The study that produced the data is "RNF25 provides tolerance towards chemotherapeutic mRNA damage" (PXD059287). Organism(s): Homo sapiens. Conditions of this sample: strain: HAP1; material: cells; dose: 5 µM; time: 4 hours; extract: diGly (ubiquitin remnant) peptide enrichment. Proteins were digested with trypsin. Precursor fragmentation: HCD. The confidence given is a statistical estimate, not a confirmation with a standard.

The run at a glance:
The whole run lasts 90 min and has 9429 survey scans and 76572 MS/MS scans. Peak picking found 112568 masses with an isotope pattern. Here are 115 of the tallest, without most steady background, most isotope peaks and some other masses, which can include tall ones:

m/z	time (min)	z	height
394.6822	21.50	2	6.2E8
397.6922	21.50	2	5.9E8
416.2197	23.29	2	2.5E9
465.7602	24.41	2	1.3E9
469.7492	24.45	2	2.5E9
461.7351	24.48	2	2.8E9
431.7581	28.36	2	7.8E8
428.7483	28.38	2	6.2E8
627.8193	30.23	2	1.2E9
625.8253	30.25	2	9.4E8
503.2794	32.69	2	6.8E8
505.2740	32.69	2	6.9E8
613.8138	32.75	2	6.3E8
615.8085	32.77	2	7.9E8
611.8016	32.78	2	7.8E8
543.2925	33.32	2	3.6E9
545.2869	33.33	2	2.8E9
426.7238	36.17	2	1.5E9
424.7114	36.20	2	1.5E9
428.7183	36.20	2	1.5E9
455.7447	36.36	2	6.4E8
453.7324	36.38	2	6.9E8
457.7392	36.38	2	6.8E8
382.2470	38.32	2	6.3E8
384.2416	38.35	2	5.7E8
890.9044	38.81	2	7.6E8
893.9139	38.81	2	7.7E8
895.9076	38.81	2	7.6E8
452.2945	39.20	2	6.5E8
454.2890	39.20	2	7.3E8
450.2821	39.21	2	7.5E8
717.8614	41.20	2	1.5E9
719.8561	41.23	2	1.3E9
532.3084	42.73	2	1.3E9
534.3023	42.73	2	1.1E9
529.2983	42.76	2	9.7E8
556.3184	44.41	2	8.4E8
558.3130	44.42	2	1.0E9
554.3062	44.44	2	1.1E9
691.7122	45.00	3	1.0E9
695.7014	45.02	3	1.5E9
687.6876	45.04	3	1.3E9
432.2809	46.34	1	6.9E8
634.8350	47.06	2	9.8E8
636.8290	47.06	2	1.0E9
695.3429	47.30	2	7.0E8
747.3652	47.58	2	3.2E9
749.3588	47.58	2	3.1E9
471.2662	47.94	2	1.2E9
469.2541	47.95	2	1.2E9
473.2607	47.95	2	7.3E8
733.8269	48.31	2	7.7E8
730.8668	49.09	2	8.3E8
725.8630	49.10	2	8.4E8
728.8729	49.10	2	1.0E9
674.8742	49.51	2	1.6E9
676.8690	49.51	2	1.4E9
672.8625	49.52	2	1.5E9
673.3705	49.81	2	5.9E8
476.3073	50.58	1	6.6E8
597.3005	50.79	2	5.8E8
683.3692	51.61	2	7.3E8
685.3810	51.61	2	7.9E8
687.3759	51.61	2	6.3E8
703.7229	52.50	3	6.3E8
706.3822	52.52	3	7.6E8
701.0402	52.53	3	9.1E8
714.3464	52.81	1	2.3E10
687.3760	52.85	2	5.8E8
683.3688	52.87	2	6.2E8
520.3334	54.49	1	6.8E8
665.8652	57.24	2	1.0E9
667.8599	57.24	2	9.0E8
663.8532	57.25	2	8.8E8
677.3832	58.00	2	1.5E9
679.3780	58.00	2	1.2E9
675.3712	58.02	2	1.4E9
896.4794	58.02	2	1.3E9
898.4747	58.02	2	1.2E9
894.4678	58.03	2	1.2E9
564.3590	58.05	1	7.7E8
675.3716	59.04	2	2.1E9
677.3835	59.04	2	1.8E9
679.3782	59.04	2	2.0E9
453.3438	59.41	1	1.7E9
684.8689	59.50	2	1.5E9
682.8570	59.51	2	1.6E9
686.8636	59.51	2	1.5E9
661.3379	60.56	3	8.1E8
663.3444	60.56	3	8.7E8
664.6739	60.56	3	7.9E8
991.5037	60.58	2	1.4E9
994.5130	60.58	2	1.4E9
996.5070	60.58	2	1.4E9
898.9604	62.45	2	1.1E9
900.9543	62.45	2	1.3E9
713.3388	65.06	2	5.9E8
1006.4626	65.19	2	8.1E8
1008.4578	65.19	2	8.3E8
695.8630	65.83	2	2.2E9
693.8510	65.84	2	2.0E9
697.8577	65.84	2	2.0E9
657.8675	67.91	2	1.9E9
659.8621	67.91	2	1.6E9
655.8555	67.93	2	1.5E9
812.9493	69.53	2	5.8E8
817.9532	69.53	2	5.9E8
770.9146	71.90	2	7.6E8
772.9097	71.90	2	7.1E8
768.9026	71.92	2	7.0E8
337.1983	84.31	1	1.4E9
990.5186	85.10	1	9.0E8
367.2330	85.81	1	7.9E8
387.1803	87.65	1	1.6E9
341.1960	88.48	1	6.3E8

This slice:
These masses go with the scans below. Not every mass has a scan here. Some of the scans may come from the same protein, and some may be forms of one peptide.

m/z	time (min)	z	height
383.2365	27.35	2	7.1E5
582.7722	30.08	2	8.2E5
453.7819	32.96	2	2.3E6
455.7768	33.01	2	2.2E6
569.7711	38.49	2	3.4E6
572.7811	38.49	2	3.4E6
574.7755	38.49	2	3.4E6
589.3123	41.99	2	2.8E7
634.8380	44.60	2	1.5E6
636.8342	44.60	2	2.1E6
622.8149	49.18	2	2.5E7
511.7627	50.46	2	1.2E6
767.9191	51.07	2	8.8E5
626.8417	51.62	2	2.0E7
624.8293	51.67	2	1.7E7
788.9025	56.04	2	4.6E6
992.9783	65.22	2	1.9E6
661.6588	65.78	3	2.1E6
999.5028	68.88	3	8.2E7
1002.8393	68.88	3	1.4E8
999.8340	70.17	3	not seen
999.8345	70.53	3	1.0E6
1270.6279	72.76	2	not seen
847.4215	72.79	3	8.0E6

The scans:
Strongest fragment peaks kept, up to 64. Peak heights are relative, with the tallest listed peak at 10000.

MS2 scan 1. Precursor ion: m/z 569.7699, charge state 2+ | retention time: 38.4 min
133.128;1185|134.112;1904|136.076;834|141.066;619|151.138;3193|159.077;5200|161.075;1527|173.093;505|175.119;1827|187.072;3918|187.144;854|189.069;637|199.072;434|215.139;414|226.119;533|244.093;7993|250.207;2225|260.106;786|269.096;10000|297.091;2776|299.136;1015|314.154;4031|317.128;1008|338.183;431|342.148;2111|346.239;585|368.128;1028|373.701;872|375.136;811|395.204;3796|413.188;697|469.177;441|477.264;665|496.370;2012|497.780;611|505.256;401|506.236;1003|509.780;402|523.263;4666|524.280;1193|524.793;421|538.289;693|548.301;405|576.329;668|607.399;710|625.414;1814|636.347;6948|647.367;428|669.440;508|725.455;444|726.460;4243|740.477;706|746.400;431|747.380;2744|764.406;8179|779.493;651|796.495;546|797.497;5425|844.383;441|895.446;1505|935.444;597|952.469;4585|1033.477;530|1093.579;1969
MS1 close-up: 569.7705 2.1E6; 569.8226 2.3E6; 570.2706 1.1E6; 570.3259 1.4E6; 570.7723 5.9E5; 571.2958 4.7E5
Ions assigned: 136.076 imm. Y, 159.077 a2+, 161.075 internal-GM-CO, 175.119 y1+, 187.072 b2+, 189.069 internal-GM, 244.093 b3+, 260.106 internal-MQ, 317.128 internal-GMQ, 338.183 y2+, 375.136 b4+, 395.204 y3+, 505.256 y4-H2O+, 506.236 y4-NH3+, 523.263 y4+, 636.347 y5+, 747.380 y6-NH3+, 764.406 y6+, 895.446 y7+, 935.444 y8-NH3+, 952.469 y8+
Matches:
- DAGMQLQGYR, probability 99%
Protein: Aspartate aminotransferase, mitochondrial (GOT2, P00505)

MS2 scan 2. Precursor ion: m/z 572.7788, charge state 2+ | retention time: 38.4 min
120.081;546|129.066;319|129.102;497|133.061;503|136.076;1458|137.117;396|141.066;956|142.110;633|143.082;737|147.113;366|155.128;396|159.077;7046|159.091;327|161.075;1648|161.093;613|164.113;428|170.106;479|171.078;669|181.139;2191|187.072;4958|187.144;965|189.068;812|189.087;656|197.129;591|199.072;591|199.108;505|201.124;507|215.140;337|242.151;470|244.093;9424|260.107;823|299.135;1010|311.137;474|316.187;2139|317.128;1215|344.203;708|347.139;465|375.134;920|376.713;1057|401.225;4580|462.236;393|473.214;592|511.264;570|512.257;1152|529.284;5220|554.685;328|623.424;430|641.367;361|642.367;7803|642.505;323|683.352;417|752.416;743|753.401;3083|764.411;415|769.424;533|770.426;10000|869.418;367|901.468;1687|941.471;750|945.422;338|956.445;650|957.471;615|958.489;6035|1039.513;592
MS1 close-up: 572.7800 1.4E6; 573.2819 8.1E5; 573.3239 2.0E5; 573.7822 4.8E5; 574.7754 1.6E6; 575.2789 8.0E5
Relative to scan 1, this peptide measures about 6.02 Da heavier. Recurring here: that scan's b2+, b3+ and b4+. Moved by the same mass: scan 1's y1+ to 181.139, y2+ to 344.203, y3+ to 401.225, y4+ to 529.284, y5+ to 642.367.
Ions assigned: 129.066 internal-AG, 136.076 imm. Y, 159.077 a2+, 161.075 internal-GM-CO, 164.113 y1-NH3+, 181.139 y1+, 187.072 b2+, 189.068 internal-GM, 242.151 internal-QL, 244.093 b3+, 260.107 internal-MQ, 317.128 internal-GMQ, 344.203 y2+, 347.139 a4+, 375.134 b4+, 401.225 y3+, 462.236 internal-LQGY, 512.257 y4-NH3+, 529.284 y4+, 642.367 y5+, 753.401 y6-NH3+, 770.426 y6+, 901.468 y7+, 941.471 y8-NH3+, 958.489 y8+
Matches:
- DAGMQLQGYR(+6.02), probability 99%
Protein: Aspartate aminotransferase, mitochondrial (GOT2, P00505)

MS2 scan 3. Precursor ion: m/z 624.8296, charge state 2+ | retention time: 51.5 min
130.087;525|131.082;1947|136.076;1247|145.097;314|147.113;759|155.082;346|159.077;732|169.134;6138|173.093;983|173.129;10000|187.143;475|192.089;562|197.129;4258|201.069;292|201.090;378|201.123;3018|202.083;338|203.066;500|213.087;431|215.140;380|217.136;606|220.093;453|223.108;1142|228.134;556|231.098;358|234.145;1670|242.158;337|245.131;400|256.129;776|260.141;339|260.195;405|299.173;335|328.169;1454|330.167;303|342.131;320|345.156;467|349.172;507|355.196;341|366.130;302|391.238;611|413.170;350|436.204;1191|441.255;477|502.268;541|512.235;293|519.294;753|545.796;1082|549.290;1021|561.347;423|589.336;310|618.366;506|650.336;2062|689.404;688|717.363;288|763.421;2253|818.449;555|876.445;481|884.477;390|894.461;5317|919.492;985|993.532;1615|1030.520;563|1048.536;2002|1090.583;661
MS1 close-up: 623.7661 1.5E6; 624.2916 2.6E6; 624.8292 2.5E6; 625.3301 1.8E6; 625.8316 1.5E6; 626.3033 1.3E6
Ions assigned: 130.087 y1-NH3+, 131.082 a2+, 147.113 y1+, 159.077 b2+, 228.134 a3+, 234.145 y2+, 256.129 b3+, 328.169 internal-PVM, 349.172 y3+, 355.196 b4+, 436.204 y4+, 441.255 internal-PVML, 545.796 y10++, 549.290 y5+, 650.336 y6+, 763.421 y7+, 876.445 y8-H2O+, 894.461 y8+, 993.532 y9+, 1090.583 y10+
Matches:
- SAPVMLTLSDSK, probability 99%
Protein: Retinoblastoma-binding protein 5 (RBBP5, Q15291)

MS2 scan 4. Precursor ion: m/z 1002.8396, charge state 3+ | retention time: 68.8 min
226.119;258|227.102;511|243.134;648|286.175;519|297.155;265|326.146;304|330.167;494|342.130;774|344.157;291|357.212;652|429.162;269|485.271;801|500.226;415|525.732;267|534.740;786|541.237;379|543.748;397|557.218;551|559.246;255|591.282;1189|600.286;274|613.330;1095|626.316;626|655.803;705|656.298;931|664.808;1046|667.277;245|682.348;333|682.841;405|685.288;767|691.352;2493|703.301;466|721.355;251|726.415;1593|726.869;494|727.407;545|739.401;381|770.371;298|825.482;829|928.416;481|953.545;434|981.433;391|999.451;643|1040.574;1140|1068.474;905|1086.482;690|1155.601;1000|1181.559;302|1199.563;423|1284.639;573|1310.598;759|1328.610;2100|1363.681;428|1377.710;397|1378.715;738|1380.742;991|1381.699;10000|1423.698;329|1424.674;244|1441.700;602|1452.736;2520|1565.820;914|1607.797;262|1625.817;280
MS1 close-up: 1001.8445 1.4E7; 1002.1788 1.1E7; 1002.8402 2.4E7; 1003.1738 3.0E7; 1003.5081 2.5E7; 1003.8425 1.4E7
Ions assigned: 226.119 internal-PQ, 227.102 internal-PE, 243.134 internal-LE, 286.175 y2+, 297.155 internal-PQA, 326.146 b5-H2O+, 330.167 internal-SLE, 342.130 internal-PED, 344.157 b5+, 357.212 y3+, 429.162 internal-PEDS, 485.271 y4+, 541.237 b8-H2O+, 557.218 internal-PEDSQ, 559.246 b8+, 613.330 y5+, 626.316 internal-PQASLE, 682.348 y12-H2O++, 682.841 y12-NH3++, 685.288 b10-H2O+, 691.352 y12++, 703.301 b10+, 726.415 y6+, 726.869 y13++, 825.482 y7+, 928.416 b12+, 953.545 y8+, 981.433 b13-H2O+, 999.451 b13+, 1040.574 y9+, 1068.474 b14-H2O+, 1086.482 b14+, 1155.601 y10+, 1181.559 b15-H2O+, 1199.563 b15+, 1284.639 y11+, 1310.598 b16-H2O+, 1328.610 b16+, 1363.681 y12-H2O+, 1381.699 y12+, 1424.674 b17-NH3+, 1441.700 b17+, 1452.736 y13+, 1565.820 y14+, 1607.797 b19-H2O+, 1625.817 b19+
Matches:
- GGAGTGGTGSPQASLEILAPEDSQVLQQATR(+10.01), probability 99%
Protein: Angiomotin-like protein 2 (AMOTL2, Q9Y2J4)

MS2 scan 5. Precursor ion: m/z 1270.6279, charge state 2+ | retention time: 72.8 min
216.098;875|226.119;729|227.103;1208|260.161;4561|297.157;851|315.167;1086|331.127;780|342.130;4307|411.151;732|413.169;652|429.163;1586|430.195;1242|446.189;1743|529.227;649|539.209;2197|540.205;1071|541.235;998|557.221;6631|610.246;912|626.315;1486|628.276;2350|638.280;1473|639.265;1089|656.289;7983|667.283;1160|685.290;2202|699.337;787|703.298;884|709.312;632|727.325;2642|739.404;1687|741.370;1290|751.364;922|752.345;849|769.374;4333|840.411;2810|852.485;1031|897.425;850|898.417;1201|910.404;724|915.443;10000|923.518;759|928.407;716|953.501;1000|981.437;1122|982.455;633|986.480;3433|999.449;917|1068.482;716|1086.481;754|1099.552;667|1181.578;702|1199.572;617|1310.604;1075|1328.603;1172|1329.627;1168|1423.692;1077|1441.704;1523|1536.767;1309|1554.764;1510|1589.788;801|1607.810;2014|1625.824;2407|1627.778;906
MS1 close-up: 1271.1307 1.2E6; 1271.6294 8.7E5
Against scan 4, this peptide measures about 466.26 Da lighter. Shared peaks include that scan's b10+, b12+, b13+, b14+, b15+, b16+, b17+ and b19+. Shifted by that mass: scan 4's y6+ to 260.161 (y2+ here), y12+ to 915.443 (y8+ here), y13+ to 986.480 (y9+ here), y14+ to 1099.552 (y10+ here).
Ions assigned: 216.098 internal-GTG, 260.161 y2+, 297.157 internal-PQA, 315.167 internal-SQV, 331.127 internal-DSQ, 342.130 internal-PED, 413.169 internal-APED, 429.163 internal-PEDS, 430.195 internal-DSQV, 541.235 b8-H2O+, 557.221 internal-PEDSQ, 626.315 internal-PQASLE, 656.289 internal-PEDSQV, 685.290 b10-H2O+, 703.298 b10+, 897.425 y8-H2O+, 898.417 y8-NH3+, 910.404 b12-H2O+, 915.443 y8+, 928.407 b12+, 981.437 b13-H2O+, 986.480 y9+, 999.449 b13+, 1068.482 b14-H2O+, 1086.481 b14+, 1099.552 y10+, 1181.578 b15-H2O+, 1199.572 b15+, 1310.604 b16-H2O+, 1328.603 b16+, 1423.692 b17-H2O+, 1441.704 b17+, 1536.767 b18-H2O+, 1554.764 b18+, 1607.810 b19-H2O+, 1625.824 b19+
Matches:
- GGAGTGGTGSPQASLEILAPEDSQVLQ, probability 90%
Protein: Angiomotin-like protein 2 (AMOTL2, Q9Y2J4)

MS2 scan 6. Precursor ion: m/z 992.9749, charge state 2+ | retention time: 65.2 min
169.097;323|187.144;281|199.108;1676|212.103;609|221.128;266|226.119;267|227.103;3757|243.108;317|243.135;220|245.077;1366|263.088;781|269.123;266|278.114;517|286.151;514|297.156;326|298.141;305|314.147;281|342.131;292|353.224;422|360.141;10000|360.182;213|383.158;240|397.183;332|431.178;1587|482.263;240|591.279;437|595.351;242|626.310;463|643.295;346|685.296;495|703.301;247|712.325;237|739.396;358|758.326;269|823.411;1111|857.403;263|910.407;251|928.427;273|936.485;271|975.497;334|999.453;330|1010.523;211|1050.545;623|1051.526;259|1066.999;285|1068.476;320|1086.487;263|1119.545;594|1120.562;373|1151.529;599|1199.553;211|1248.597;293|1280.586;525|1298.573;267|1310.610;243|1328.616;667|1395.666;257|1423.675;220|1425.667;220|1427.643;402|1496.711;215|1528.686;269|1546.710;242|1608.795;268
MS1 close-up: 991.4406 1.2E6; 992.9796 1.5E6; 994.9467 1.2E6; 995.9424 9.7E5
Relative to scan 5, the neutral mass is about 555.31 Da lighter. Recurring here: that scan's b10+, b12+, b13+, b14+, b15+ and b16+. Moved by the same mass: that scan's y8+ to 360.141 (y3+ here), y9+ to 431.178 (y4+ here).
Ions assigned: 169.097 internal-AP, 199.108 internal-PE-CO, 226.119 internal-PQ, 227.103 internal-PE, 243.108 b4+, 243.135 internal-LE, 245.077 y2-H2O+, 263.088 y2+, 297.156 internal-PQA, 298.141 internal-APE, 342.131 y3-H2O+, 360.141 y3+, 431.178 y4+, 685.296 b10-H2O+, 703.301 b10+, 910.407 b12-H2O+, 928.427 b12+, 999.453 b13+, 1068.476 b14-H2O+, 1086.487 b14+, 1199.553 b15+, 1310.610 b16-H2O+, 1328.616 b16+, 1423.675 b17-H2O+, 1608.795 b19-NH3+
Matches:
- GGAGTGGTGSPQASLEILAPED, probability 90%
Protein: Angiomotin-like protein 2 (AMOTL2, Q9Y2J4)

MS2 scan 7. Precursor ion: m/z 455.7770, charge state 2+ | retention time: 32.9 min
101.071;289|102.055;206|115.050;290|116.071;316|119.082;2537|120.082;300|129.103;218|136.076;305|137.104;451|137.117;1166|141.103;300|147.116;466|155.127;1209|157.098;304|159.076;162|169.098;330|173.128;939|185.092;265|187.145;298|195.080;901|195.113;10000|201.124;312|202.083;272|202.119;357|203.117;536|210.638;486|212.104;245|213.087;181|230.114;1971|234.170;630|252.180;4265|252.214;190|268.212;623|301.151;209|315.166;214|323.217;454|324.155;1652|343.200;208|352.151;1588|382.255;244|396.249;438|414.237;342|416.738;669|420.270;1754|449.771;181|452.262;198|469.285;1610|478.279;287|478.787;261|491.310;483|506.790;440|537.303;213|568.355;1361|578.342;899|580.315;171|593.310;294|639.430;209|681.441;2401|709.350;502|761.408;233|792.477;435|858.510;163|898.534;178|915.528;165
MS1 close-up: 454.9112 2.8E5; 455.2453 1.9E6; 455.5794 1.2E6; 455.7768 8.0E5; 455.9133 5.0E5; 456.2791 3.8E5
Ions assigned: 101.071 imm. Q, 137.117 y1-H2O+, 155.127 y1+, 202.119 a2+, 212.104 b2-H2O+, 213.087 b2-NH3+, 230.114 b2+, 268.212 y2+, 301.151 internal-VSN, 315.166 internal-SNL, 343.200 b3+, 382.255 y3+, 396.249 y7-H2O++, 414.237 internal-LVSN, 452.262 y4-NH3+, 469.285 y4+, 568.355 y5+, 681.441 y6+, 792.477 y7-NH3+
Matches:
- TQLVSNLK(+8.01), probability 99%
Protein: Aspartate aminotransferase, mitochondrial (GOT2, P00505)

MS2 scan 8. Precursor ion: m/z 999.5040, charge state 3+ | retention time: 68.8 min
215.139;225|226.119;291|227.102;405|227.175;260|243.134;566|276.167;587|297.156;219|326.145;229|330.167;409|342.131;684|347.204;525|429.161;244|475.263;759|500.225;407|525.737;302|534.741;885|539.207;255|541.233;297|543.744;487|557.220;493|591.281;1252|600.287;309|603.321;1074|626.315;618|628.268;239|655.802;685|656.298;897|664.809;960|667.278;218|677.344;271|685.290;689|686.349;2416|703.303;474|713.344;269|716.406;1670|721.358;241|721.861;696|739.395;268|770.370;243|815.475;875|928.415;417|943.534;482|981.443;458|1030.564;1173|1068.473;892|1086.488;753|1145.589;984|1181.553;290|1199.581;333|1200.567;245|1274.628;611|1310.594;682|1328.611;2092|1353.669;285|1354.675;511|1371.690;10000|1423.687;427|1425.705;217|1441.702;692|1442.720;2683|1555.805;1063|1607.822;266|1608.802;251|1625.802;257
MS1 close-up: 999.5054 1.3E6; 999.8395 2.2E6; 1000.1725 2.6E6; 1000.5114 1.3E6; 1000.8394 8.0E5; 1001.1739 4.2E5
Against scan 4, the neutral mass is about 10.01 Da lighter. Shared peaks include that scan's b10+, b12+, b14+, b16+, b17+ and b19+. Moved by the same mass: that scan's y2+ to 276.167, y3+ to 347.204, y4+ to 475.263, y5+ to 603.321, y6+ to 716.406.
Ions assigned: 215.139 internal-LE-CO, 226.119 internal-PQ, 227.102 internal-PE, 227.175 internal-IL, 243.134 internal-LE, 276.167 y2+, 297.156 internal-PQA, 326.145 b5-H2O+, 330.167 internal-SLE, 342.131 internal-PED, 347.204 y3+, 429.161 internal-PEDS, 475.263 y4+, 541.233 b8-H2O+, 557.220 internal-PEDSQ, 603.321 y5+, 626.315 internal-PQASLE, 677.344 y12-H2O++, 685.290 b10-H2O+, 686.349 y12++, 703.303 b10+, 716.406 y6+, 721.861 y13++, 815.475 y7+, 928.415 b12+, 943.534 y8+, 981.443 b13-H2O+, 1030.564 y9+, 1068.473 b14-H2O+, 1086.488 b14+, 1145.589 y10+, 1181.553 b15-H2O+, 1274.628 y11+, 1310.594 b16-H2O+, 1328.611 b16+, 1353.669 y12-H2O+, 1354.675 y12-NH3+, 1371.690 y12+, 1423.687 b17-H2O+, 1425.705 y13-NH3+, 1441.702 b17+, 1442.720 y13+, 1555.805 y14+, 1608.802 b19-NH3+, 1625.802 b19+
Matches:
- GGAGTGGTGSPQASLEILAPEDSQVLQQATR, probability 99%
Protein: Angiomotin-like protein 2 (AMOTL2, Q9Y2J4)

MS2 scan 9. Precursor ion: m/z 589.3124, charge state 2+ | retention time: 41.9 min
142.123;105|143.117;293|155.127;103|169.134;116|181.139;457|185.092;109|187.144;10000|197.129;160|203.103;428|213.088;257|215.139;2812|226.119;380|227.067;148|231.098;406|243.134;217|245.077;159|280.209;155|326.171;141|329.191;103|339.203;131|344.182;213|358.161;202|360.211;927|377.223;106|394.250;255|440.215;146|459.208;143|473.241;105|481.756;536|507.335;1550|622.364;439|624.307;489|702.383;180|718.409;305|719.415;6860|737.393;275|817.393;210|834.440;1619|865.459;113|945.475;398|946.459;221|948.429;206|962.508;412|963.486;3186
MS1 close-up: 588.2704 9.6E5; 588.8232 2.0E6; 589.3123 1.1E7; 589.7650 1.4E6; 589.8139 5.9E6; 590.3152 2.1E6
Ions assigned: 181.139 y1+, 185.092 internal-DP-CO, 187.144 a2+, 197.129 b2-H2O+, 213.088 internal-DP, 215.139 b2+, 227.067 internal-ED-H2O, 243.134 internal-LE, 245.077 internal-ED, 280.209 y2+, 326.171 b3-H2O+, 344.182 b3+, 358.161 internal-LED, 360.211 y6++, 377.223 y3-NH3+, 394.250 y3+, 440.215 internal-PDLN, 459.208 b4+, 473.241 y8-H2O++, 507.335 y4+, 622.364 y5+, 702.383 y6-NH3+, 719.415 y6+, 834.440 y7+, 945.475 y8-H2O+, 946.459 y8-NH3+, 963.486 y8+
Matches:
- TLEDPDLNVR(+6.02), probability 99%
Protein: Cullin-associated NEDD8-dissociated protein 1 (CAND1, Q86VP6)

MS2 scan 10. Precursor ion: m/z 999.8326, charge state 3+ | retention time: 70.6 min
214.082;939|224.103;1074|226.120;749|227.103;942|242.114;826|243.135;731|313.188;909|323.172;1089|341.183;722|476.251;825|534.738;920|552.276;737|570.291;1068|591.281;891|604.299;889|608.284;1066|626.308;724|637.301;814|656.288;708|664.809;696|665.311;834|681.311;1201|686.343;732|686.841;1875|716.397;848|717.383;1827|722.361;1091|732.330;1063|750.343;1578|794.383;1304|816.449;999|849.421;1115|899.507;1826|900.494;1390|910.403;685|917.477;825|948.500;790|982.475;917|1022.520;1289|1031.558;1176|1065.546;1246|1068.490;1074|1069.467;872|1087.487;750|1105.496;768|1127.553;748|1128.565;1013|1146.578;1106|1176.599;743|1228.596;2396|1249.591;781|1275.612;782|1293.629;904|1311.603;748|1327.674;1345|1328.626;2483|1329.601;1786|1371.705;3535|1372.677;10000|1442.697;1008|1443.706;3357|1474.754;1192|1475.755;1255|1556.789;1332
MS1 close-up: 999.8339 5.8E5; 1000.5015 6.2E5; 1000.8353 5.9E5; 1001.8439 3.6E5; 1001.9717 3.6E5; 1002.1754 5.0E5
Compared with scan 8, this peptide measures about 0.99 Da heavier. The peaks in common include scan 8's b16+. Shifted by that mass: scan 8's y4+ to 476.251, y5+ to 604.299, y6+ to 717.383, y7+ to 816.449, y9+ to 1031.558.
Ions assigned: 224.103 internal-GSP-H2O, 226.120 internal-PQ, 227.103 internal-PE, 242.114 internal-GSP, 243.135 internal-LE, 476.251 y4+, 604.299 y5+, 656.288 internal-PEDSQV, 686.841 y12++, 717.383 y6+, 722.361 y13++, 816.449 y7+, 910.403 b12-H2O+, 1031.558 y9+, 1068.490 b14-H2O+, 1069.467 b14-NH3+, 1128.565 y10-H2O+, 1146.578 y10+, 1275.612 y11+, 1311.603 b16-NH3+, 1327.674 y26++, 1328.626 b16+, 1372.677 y12+, 1443.706 y13+, 1556.789 y14+
Matches:
- GGAGTGGTGSPQASLEILAPEDSQVLQQ(+0.98)ATR, probability 80%
- GGAGTGGTGSPQASLEILAPEDSQVLQ(+0.98)QATR, probability 5%
- another sequence or form, probability 15%
Protein: Angiomotin-like protein 2 (AMOTL2, Q9Y2J4)

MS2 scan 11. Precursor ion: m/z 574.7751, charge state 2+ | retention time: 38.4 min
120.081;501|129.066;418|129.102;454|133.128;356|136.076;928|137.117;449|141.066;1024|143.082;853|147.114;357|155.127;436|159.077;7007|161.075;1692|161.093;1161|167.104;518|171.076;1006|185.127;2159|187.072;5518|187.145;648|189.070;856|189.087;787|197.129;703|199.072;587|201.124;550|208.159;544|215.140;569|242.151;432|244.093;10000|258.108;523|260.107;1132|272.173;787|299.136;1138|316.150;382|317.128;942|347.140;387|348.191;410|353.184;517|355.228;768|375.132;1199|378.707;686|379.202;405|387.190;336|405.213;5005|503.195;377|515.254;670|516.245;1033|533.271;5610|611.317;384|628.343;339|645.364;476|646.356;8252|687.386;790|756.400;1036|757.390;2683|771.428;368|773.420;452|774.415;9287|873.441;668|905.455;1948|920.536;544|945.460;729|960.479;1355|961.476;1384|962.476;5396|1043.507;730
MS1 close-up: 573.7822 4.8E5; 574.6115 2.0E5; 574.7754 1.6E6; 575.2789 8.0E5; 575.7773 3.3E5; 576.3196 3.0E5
Compared with scan 1, this peptide measures about 10.01 Da heavier. The peaks in common include scan 1's b2+, b3+ and b4+. Moved by the same mass: that scan's y1+ to 185.127, y2+ to 348.191, y3+ to 405.213, y4+ to 533.271, y5+ to 646.356.
Ions assigned: 129.066 internal-AG, 136.076 imm. Y, 159.077 a2+, 161.075 internal-GM-CO, 185.127 y1+, 187.072 b2+, 189.070 internal-GM, 242.151 internal-QL, 244.093 b3+, 260.107 internal-MQ, 317.128 internal-GMQ, 347.140 a4+, 348.191 y2+, 375.132 b4+, 379.202 y6-NH3++, 405.213 y3+, 503.195 b5+, 516.245 y4-NH3+, 533.271 y4+, 646.356 y5+, 757.390 y6-NH3+, 774.415 y6+, 905.455 y7+, 962.476 y8+
Matches:
- DAGMQLQGYR(+10.01), probability 99%
Protein: Aspartate aminotransferase, mitochondrial (GOT2, P00505)

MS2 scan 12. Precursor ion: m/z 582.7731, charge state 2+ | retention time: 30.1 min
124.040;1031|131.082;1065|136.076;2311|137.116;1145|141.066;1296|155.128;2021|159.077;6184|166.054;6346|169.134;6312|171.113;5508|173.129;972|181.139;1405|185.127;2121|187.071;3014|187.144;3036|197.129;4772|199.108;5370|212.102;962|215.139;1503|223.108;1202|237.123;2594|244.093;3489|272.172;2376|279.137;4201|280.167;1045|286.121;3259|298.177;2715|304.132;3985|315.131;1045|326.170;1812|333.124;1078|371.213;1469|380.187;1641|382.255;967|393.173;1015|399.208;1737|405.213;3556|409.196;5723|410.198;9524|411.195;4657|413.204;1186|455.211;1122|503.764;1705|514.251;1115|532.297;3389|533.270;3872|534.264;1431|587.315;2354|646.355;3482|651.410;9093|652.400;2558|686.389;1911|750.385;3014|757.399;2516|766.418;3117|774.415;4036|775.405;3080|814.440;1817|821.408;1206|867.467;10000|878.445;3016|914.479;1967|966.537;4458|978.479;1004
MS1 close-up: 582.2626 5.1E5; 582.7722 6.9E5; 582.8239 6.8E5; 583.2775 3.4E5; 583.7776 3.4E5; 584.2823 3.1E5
Compared with scan 11, the neutral mass is about 16.00 Da heavier. Recurring here: that scan's b2+, b3+, y1+, y3+, y4+, y5+ and y6+. Shifted by that mass: that scan's y8+ to 978.479.
Ions assigned: 136.076 imm. Y, 159.077 a2+, 185.127 y1+, 187.071 b2+, 244.093 b3+, 405.213 y3+, 533.270 y4+, 646.355 y5+, 774.415 y6+, 978.479 y8+
Matches:
- DAGM(+15.99)QLQGYR(+10.01), probability 99%
Protein: Aspartate aminotransferase, mitochondrial (GOT2, P00505)

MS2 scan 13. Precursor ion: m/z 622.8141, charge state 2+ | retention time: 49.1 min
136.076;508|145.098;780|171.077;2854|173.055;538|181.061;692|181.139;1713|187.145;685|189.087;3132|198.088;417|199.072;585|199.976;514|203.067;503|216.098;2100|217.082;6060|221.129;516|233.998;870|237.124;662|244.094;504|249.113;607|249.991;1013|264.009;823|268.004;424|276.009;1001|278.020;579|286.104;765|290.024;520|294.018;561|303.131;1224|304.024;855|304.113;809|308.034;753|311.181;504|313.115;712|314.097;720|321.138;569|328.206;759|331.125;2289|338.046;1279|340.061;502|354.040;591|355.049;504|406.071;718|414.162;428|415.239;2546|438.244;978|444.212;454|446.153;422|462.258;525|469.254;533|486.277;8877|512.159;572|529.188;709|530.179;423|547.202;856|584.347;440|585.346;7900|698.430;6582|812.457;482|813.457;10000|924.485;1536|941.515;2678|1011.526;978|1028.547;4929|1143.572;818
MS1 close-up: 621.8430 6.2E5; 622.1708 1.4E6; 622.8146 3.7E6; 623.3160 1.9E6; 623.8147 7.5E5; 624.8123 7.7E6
Ions assigned: 181.139 y1+, 189.087 a2+, 198.088 internal-SQ-H2O, 199.072 b2-H2O+, 203.067 internal-DS, 216.098 internal-SQ, 217.082 b2+, 244.094 internal-QD, 286.104 b3-H2O+, 304.113 b3+, 311.181 y2-NH3+, 313.115 internal-DSQ-H2O, 328.206 y2+, 331.125 internal-DSQ, 414.162 b4-H2O+, 415.239 y3+, 444.212 internal-SQDL, 446.153 internal-DSQD, 462.258 y8-H2O++, 469.254 y4-NH3+, 486.277 y4+, 529.188 b5-H2O+, 547.202 b5+, 585.346 y5+, 698.430 y6+, 813.457 y7+, 924.485 y8-NH3+, 941.515 y8+, 1011.526 y9-NH3+, 1028.547 y9+, 1143.572 y10+
Matches:
- TDSQDLVASFR(+6.02), probability 99%
Protein: Retinoblastoma-binding protein 5 (RBBP5, Q15291)

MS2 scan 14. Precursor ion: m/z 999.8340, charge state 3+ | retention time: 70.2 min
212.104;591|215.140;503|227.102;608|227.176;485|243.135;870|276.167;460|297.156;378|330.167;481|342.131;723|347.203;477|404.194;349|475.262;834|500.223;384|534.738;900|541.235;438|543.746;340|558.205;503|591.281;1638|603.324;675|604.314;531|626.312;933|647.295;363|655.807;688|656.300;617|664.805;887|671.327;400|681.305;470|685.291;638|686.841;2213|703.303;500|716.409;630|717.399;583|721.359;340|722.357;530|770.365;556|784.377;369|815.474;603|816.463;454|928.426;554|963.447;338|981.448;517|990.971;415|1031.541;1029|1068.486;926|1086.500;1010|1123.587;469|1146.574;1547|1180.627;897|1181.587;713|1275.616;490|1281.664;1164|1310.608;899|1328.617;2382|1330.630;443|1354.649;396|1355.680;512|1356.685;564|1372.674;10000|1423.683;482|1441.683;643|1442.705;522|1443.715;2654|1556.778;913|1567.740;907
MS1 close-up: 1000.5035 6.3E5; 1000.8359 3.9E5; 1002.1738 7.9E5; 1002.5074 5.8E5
Against scan 8, the neutral mass is about 0.99 Da heavier. Recurring here: that scan's b16+, b17+, y2+, y3+, y4+, y5+, y6+ and y7+. Shifted by that mass, divided by the ion's charge: that scan's y9+ to 1031.541, y10+ to 1146.574, y11+ to 1275.616, y12+ to 1372.674, y12++ to 686.841.
Ions assigned: 215.140 internal-LE-CO, 227.102 internal-PE, 227.176 internal-IL, 243.135 internal-LE, 276.167 y2+, 297.156 internal-PQA, 330.167 internal-SLE, 342.131 internal-PED, 347.203 y3+, 475.262 y4+, 541.235 b8-H2O+, 558.205 internal-PEDSQ(+0.98), 603.324 y5+, 626.312 internal-PQASLE, 685.291 b10-H2O+, 686.841 y12++, 703.303 b10+, 716.409 y6+, 722.357 y13++, 815.474 y7+, 928.426 b12+, 981.448 b13-H2O+, 1031.541 y9+, 1068.486 b14-H2O+, 1086.500 b14+, 1146.574 y10+, 1275.616 y11+, 1310.608 b16-H2O+, 1328.617 b16+, 1354.649 y12-H2O+, 1372.674 y12+, 1423.683 b17-H2O+, 1441.683 b17+, 1443.715 y13+, 1556.778 y14+
Matches:
- GGAGTGGTGSPQASLEILAPEDSQ(+0.98)VLQQATR, probability 90%
- GGAGTGGTGSPQASLEILAPEDSQVLQ(+0.98)QATR, probability 5%
Protein: Angiomotin-like protein 2 (AMOTL2, Q9Y2J4)

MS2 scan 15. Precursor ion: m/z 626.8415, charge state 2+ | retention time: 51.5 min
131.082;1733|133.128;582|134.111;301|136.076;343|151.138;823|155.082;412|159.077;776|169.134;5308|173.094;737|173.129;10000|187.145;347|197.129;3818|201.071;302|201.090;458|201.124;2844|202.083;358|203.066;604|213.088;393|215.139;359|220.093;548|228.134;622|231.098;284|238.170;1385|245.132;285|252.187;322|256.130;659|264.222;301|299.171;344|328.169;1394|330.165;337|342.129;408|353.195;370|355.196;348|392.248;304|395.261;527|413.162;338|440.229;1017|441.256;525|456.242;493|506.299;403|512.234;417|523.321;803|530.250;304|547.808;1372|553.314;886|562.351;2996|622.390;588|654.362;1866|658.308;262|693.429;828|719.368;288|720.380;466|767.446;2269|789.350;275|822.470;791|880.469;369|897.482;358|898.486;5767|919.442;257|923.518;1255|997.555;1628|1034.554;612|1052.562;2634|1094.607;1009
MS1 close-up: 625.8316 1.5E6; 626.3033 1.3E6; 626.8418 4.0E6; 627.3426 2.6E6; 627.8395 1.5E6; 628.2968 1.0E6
Against scan 3, the neutral mass is about 4.02 Da heavier. Shared peaks include that scan's b2+, b3+ and b4+. Shifted by that mass: that scan's y1+ to 151.138, y2+ to 238.170, y3+ to 353.195, y4+ to 440.229, y5+ to 553.314.
Ions assigned: 131.082 a2+, 133.128 y1-H2O+, 134.111 y1-NH3+, 151.138 y1+, 159.077 b2+, 228.134 a3+, 238.170 y2+, 256.130 b3+, 328.169 internal-PVM, 353.195 y3+, 355.196 b4+, 440.229 y4+, 441.256 internal-PVML, 547.808 y10++, 553.314 y5+, 654.362 y6+, 767.446 y7+, 880.469 y8-H2O+, 898.486 y8+, 997.555 y9+, 1094.607 y10+
Matches:
- SAPVMLTLSDSK(+4.03), probability 99%
Protein: Retinoblastoma-binding protein 5 (RBBP5, Q15291)

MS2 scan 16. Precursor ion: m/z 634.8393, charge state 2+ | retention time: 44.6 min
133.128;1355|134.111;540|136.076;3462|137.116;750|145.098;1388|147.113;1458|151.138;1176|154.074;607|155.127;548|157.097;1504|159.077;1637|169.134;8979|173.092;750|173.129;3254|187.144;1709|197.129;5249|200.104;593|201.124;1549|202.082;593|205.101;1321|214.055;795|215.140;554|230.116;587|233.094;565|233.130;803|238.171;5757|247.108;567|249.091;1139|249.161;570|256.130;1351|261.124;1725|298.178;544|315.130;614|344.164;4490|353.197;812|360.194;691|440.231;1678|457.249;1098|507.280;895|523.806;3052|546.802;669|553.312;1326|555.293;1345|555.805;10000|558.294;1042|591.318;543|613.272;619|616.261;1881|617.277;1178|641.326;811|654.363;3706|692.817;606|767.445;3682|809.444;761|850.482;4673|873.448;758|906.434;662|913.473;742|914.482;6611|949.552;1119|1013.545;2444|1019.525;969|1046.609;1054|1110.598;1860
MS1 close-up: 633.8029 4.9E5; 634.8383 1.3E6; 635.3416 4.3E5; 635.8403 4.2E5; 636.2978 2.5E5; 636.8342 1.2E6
Relative to scan 15, this peptide measures about 16.00 Da heavier. Shared peaks include scan 15's b3+, y1+, y2+, y3+, y4+, y5+, y6+ and y7+. Shifted by that mass, divided by the ion's charge: scan 15's y8+ to 914.482, y9+ to 1013.545, y10+ to 1110.598, y10++ to 555.805.
Ions assigned: 133.128 y1-H2O+, 134.111 y1-NH3+, 151.138 y1+, 159.077 b2+, 238.171 y2+, 256.130 b3+, 344.164 internal-PVM(+15.99), 353.197 y3+, 360.194 internal-VM(+15.99)L, 440.231 y4+, 457.249 internal-PVM(+15.99)L, 507.280 y9++, 523.806 y10-CH4SO++, 546.802 y10-H2O++, 553.312 y5+, 555.805 y10++, 558.294 internal-PVM(+15.99)LT, 591.318 y11++, 654.363 y6+, 767.445 y7+, 850.482 y8-CH4SO+, 914.482 y8+, 949.552 y9-CH4SO+, 1013.545 y9+, 1046.609 y10-CH4SO+, 1110.598 y10+
Matches:
- SAPVM(+15.99)LTLSDSK(+4.03), probability 99%
Protein: Retinoblastoma-binding protein 5 (RBBP5, Q15291)

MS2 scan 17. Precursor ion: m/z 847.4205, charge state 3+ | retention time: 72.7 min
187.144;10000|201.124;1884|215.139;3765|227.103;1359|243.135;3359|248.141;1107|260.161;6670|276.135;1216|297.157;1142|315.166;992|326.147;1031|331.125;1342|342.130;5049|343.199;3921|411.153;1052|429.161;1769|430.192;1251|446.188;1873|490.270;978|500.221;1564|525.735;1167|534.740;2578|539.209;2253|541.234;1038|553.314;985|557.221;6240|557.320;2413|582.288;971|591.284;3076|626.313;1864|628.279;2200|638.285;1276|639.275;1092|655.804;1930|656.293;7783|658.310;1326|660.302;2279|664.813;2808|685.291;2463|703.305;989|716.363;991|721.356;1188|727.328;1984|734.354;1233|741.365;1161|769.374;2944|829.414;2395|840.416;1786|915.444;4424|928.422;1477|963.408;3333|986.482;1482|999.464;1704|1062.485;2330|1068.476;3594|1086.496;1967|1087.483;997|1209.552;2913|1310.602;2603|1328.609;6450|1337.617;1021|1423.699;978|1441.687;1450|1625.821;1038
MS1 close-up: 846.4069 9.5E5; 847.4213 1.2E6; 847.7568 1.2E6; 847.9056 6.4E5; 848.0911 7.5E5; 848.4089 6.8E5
Same neutral mass as scan 5, in a different charge state and at about the same time. Shared peaks include that scan's b13+, b14+, b16+, b17+, b19+, y2+, y8+ and y9+.
Ions assigned: 243.135 y2-NH3+, 260.161 y2+, 297.157 internal-PQA, 315.166 internal-SQV, 326.147 b5-H2O+, 331.125 internal-DSQ, 342.130 internal-PED, 429.161 internal-PEDS, 430.192 internal-DSQV, 541.234 b8-H2O+, 557.221 internal-PEDSQ, 626.313 internal-PQASLE, 656.293 internal-PEDSQV, 685.291 b10-H2O+, 703.305 b10+, 915.444 y8+, 928.422 b12+, 986.482 y9+, 999.464 b13+, 1068.476 b14-H2O+, 1086.496 b14+, 1310.602 b16-H2O+, 1328.609 b16+, 1423.699 b17-H2O+, 1441.687 b17+, 1625.821 b19+
Matches:
- GGAGTGGTGSPQASLEILAPEDSQVLQ, probability 90%
Protein: Angiomotin-like protein 2 (AMOTL2, Q9Y2J4)

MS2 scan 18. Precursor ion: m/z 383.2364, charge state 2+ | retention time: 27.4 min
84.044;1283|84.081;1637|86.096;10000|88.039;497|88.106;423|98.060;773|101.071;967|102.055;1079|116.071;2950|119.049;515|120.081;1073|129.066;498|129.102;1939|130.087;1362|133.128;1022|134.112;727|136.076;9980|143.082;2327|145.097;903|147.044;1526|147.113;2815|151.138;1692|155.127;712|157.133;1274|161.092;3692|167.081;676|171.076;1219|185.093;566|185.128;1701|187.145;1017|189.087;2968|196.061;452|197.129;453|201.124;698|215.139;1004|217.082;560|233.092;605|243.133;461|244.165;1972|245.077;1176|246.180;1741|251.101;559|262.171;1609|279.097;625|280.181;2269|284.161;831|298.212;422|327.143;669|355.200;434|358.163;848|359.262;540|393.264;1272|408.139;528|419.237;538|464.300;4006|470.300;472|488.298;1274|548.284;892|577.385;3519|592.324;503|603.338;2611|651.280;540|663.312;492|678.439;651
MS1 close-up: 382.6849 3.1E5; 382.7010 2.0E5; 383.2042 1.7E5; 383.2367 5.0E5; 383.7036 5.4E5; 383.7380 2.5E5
Ions assigned: 84.044 imm. E-H2O, 86.096 imm. L/I, 102.055 imm. E, 133.128 y1-H2O+, 134.112 y1-NH3+, 151.138 y1+, 161.092 a2+, 171.076 b2-H2O+, 189.087 b2+, 262.171 y2-H2O+, 280.181 y2+, 284.161 b3-H2O+, 298.212 internal-IAI, 355.200 b4-H2O+, 393.264 y3+, 464.300 y4+, 577.385 y5+, 678.439 y6+
Matches:
- STIAIEK(+4.03), probability 99%
Protein: Ubiquitin conjugation factor E4 B (UBE4B, O95155)

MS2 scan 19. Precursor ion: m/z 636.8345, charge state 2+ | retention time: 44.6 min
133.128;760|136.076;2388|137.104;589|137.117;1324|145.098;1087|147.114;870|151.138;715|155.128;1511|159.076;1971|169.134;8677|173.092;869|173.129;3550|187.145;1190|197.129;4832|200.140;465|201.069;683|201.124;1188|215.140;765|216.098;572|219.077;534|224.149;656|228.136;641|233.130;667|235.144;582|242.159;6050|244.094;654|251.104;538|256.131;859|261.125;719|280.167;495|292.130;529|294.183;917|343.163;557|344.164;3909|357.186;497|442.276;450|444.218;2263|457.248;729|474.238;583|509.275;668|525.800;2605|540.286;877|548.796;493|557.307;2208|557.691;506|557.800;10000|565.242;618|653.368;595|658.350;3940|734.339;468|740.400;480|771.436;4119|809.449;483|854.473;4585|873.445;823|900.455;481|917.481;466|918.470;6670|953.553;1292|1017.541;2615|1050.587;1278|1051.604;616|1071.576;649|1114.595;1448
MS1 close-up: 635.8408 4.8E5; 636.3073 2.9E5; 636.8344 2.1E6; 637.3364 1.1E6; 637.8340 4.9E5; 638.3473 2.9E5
Compared with scan 16, this peptide measures about 3.99 Da heavier. The peaks in common include that scan's b2+ and b3+. Shifted by that mass: that scan's y1+ to 155.128, y2+ to 242.159, y3+ to 357.186, y4+ to 444.218, y5+ to 557.307.
Ions assigned: 137.117 y1-H2O+, 155.128 y1+, 159.076 b2+, 169.134 internal-PV-CO, 173.129 internal-LS-CO, 187.145 internal-LT-CO, 197.129 internal-PV, 201.124 internal-LS, 215.140 internal-LT, 224.149 y2-H2O+, 228.136 a3+, 242.159 y2+, 256.131 b3+, 261.125 internal-M(+15.99)L, 344.164 internal-PVM(+15.99), 357.186 y3+, 444.218 y4+, 457.248 internal-PVM(+15.99)L, 509.275 y9++, 525.800 y10-CH4SO++, 548.796 y10-H2O++, 557.307 y5+, 557.800 y10++, 658.350 y6+, 771.436 y7+, 854.473 y8-CH4SO+, 900.455 y8-H2O+, 918.470 y8+, 1017.541 y9+, 1114.595 y10+
Matches:
- SAPVM(+15.99)LTLSDSK(+8.01), probability 99%
Protein: Retinoblastoma-binding protein 5 (RBBP5, Q15291)

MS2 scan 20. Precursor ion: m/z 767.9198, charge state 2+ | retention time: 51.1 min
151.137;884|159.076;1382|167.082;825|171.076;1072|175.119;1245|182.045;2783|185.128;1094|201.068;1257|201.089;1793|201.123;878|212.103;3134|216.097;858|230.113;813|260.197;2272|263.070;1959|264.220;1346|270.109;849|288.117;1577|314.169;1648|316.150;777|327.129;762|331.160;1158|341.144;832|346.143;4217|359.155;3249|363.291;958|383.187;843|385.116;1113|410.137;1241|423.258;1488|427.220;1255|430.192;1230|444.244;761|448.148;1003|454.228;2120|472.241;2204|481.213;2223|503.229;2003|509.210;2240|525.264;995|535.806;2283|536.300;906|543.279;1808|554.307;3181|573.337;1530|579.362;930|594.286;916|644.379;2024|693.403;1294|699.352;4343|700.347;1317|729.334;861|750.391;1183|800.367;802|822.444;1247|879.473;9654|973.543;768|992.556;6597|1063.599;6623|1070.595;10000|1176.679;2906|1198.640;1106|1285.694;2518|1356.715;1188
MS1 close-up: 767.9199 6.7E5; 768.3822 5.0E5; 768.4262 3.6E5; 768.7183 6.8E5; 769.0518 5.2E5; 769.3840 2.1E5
Ions assigned: 151.137 y1+, 159.076 b2+, 212.103 b3-H2O+, 230.113 b3+, 264.220 y2+, 270.109 internal-SAE-H2O, 288.117 internal-SAE, 314.169 internal-AEL, 316.150 internal-SEV, 331.160 a4+, 341.144 b4-H2O+, 359.155 b4+, 363.291 y3+, 430.192 internal-NSEV, 444.244 a5+, 454.228 b5-H2O+, 472.241 b5+, 525.264 b6-H2O+, 543.279 b6+, 579.362 y5+, 693.403 y6+, 822.444 y7+, 879.473 y8+, 992.556 y9+, 1063.599 y10+, 1176.679 y11+
Matches:
- ASAELALGENSEVLK(+4.03), probability 99%
Protein: Aspartate aminotransferase, mitochondrial (GOT2, P00505)

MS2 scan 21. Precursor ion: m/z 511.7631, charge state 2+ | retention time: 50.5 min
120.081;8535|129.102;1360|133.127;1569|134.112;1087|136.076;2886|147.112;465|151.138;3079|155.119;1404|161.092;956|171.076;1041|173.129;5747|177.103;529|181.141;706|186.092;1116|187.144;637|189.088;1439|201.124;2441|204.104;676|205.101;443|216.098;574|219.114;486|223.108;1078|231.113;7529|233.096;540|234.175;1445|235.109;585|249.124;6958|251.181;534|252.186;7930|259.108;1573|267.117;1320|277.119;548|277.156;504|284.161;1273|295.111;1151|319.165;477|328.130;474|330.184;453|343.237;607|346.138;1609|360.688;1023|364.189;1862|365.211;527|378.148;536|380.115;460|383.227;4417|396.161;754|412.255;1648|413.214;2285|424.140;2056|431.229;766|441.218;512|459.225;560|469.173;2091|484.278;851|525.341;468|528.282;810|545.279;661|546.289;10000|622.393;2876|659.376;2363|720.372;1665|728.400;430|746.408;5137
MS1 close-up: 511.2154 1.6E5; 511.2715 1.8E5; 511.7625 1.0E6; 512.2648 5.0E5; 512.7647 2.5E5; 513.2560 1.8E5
Ions assigned: 120.081 imm. F, 133.127 y1-H2O+, 134.112 y1-NH3+, 136.076 imm. Y, 151.138 y1+, 173.129 internal-SI-CO, 201.124 internal-SI, 205.101 internal-MT-CO, 233.096 internal-MT, 234.175 y2-H2O+, 235.109 internal-FS, 249.124 a2+, 252.186 y2+, 259.108 b2-H2O+, 267.117 internal-YM-CO, 277.119 b2+, 277.156 internal-IY, 295.111 internal-YM, 346.138 b3-H2O+, 364.189 internal-SIY, 365.211 y3-H2O+, 378.148 internal-YMT-H2O, 383.227 y3+, 396.161 internal-YMT, 459.225 b4-H2O+, 528.282 y4-H2O+, 546.289 y4+, 659.376 y5+, 728.400 y6-H2O+, 746.408 y6+
Matches:
- EFSIYMTK(+4.03), probability 99%
Protein: Aspartate aminotransferase, mitochondrial (GOT2, P00505)

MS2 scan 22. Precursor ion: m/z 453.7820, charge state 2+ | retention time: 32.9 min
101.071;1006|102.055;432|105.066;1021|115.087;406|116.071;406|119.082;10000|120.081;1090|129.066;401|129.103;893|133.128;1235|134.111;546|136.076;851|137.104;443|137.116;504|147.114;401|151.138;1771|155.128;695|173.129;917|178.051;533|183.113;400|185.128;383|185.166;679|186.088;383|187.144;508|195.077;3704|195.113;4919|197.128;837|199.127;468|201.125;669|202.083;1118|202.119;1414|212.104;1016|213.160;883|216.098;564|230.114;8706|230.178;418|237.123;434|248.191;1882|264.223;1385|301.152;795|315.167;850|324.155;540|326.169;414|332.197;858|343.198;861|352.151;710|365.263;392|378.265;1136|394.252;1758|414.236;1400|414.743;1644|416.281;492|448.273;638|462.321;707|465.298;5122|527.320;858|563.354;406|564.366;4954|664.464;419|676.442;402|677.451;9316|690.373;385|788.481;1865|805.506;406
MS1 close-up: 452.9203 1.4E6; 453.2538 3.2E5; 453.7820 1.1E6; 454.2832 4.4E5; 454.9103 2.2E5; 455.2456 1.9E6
Against scan 7, this peptide measures about 3.99 Da lighter. Recurring here: scan 7's b2+ and b3+. Shifted by that mass: scan 7's y1+ to 151.138, y2+ to 264.223, y3+ to 378.265, y4+ to 465.298, y5+ to 564.366.
Ions assigned: 101.071 imm. Q, 133.128 y1-H2O+, 134.111 y1-NH3+, 151.138 y1+, 185.166 internal-LV-CO, 202.083 internal-SN, 202.119 a2+, 212.104 b2-H2O+, 213.160 internal-LV, 230.114 b2+, 264.223 y2+, 301.152 internal-VSN, 315.167 internal-SNL, 326.169 b3-NH3+, 343.198 b3+, 378.265 y3+, 394.252 y7-H2O++, 414.236 internal-LVSN, 448.273 y4-NH3+, 465.298 y4+, 564.366 y5+, 677.451 y6+, 788.481 y7-NH3+, 805.506 y7+
Matches:
- TQLVSNLK(+4.03), probability 99%
Protein: Aspartate aminotransferase, mitochondrial (GOT2, P00505)

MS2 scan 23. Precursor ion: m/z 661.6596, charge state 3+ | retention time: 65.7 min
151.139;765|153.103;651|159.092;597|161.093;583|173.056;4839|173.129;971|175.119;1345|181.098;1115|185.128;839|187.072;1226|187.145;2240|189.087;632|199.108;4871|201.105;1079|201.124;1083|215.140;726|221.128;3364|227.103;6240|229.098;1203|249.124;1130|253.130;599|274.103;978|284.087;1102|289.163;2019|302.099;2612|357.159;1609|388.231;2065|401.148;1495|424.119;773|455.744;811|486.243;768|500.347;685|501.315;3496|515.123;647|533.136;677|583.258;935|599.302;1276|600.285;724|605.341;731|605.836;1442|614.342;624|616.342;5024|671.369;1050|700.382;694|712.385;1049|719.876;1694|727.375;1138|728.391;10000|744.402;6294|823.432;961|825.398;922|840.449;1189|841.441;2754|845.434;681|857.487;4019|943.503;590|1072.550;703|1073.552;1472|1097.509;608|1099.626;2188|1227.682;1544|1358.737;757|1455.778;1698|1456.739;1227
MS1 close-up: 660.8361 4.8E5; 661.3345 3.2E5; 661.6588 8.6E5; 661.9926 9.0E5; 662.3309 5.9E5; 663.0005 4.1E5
Ions assigned: 173.056 b2+, 175.119 y1+, 187.072 internal-GE, 199.108 internal-EP-CO, 227.103 internal-EP, 274.103 a3+, 284.087 b3-H2O+, 289.163 y2+, 302.099 b3+, 357.159 internal-PMQ, 388.231 y3+, 501.315 y4+, 583.258 internal-PEPMQ, 599.302 internal-PMQK(+114.04), 605.341 y9-H2O++, 605.836 y9-NH3++, 614.342 y9++, 616.342 y5+, 712.385 internal-PMQK(+114.04)L, 719.876 y11-NH3++, 727.375 y6-NH3+, 728.391 y11++, 744.402 y6+, 825.398 internal-PEPMQK(+114.04), 841.441 y13++, 857.487 y7+, 1099.626 y8+, 1227.682 y9+, 1455.778 y11+
Matches:
- DGEPEPMQK(+114.04)LQDLVNR, probability 99%
Protein: Retinoblastoma-binding protein 5 (RBBP5, Q15291)

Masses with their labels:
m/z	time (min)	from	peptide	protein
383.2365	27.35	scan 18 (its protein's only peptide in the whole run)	STIAIEK(+4.03)	UBE4B (rests on one peptide)
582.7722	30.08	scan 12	DAGM(+15.99)QLQGYR(+10.01)	GOT2
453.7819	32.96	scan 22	TQLVSNLK(+4.03)	GOT2
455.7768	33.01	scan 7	TQLVSNLK(+8.01)	GOT2
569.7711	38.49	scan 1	DAGMQLQGYR	GOT2
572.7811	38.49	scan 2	DAGMQLQGYR(+6.02)	GOT2
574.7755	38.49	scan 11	DAGMQLQGYR(+10.01)	GOT2
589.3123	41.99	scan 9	TLEDPDLNVR(+6.02)	CAND1
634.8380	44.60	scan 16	SAPVM(+15.99)LTLSDSK(+4.03)	RBBP5
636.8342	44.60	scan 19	SAPVM(+15.99)LTLSDSK(+8.01)	RBBP5
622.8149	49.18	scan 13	TDSQDLVASFR(+6.02)	RBBP5
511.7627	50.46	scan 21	EFSIYMTK(+4.03)	GOT2
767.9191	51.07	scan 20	ASAELALGENSEVLK(+4.03)	GOT2
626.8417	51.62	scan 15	SAPVMLTLSDSK(+4.03)	RBBP5
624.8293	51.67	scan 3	SAPVMLTLSDSK	RBBP5
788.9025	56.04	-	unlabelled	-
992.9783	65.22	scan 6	GGAGTGGTGSPQASLEILAPED	AMOTL2
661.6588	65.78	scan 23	DGEPEPMQK(+114.04)LQDLVNR	RBBP5
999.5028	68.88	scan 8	GGAGTGGTGSPQASLEILAPEDSQVLQQATR	AMOTL2
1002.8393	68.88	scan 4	GGAGTGGTGSPQASLEILAPEDSQVLQQATR(+10.01)	AMOTL2
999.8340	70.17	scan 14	GGAGTGGTGSPQASLEILAPEDSQ(+0.98)VLQQATR (site uncertain)	AMOTL2
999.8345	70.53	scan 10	GGAGTGGTGSPQASLEILAPEDSQVLQQ(+0.98)ATR (site uncertain)	AMOTL2
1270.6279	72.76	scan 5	GGAGTGGTGSPQASLEILAPEDSQVLQ	AMOTL2
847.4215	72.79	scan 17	GGAGTGGTGSPQASLEILAPEDSQVLQ	AMOTL2

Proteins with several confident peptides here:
- Scans 1, 2, 7, 11, 12, 20, 21 and 22: 4 peptides of Aspartate aminotransferase, mitochondrial (GOT2, P00505). These scans cover residues 108-122, 171-180, 356-363 and 397-404 of its 430 residues.
- Scans 3, 13, 15, 16, 19 and 23: 3 peptides of Retinoblastoma-binding protein 5 (RBBP5, Q15291). These scans cover residues 130-141, 180-190 and 236-251 of its 538 residues.
- Scans 4, 5, 6, 8, 10, 14 and 17: 3 peptides of Angiomotin-like protein 2 (AMOTL2, Q9Y2J4). These scans cover residues 41-71 of its 779 residues.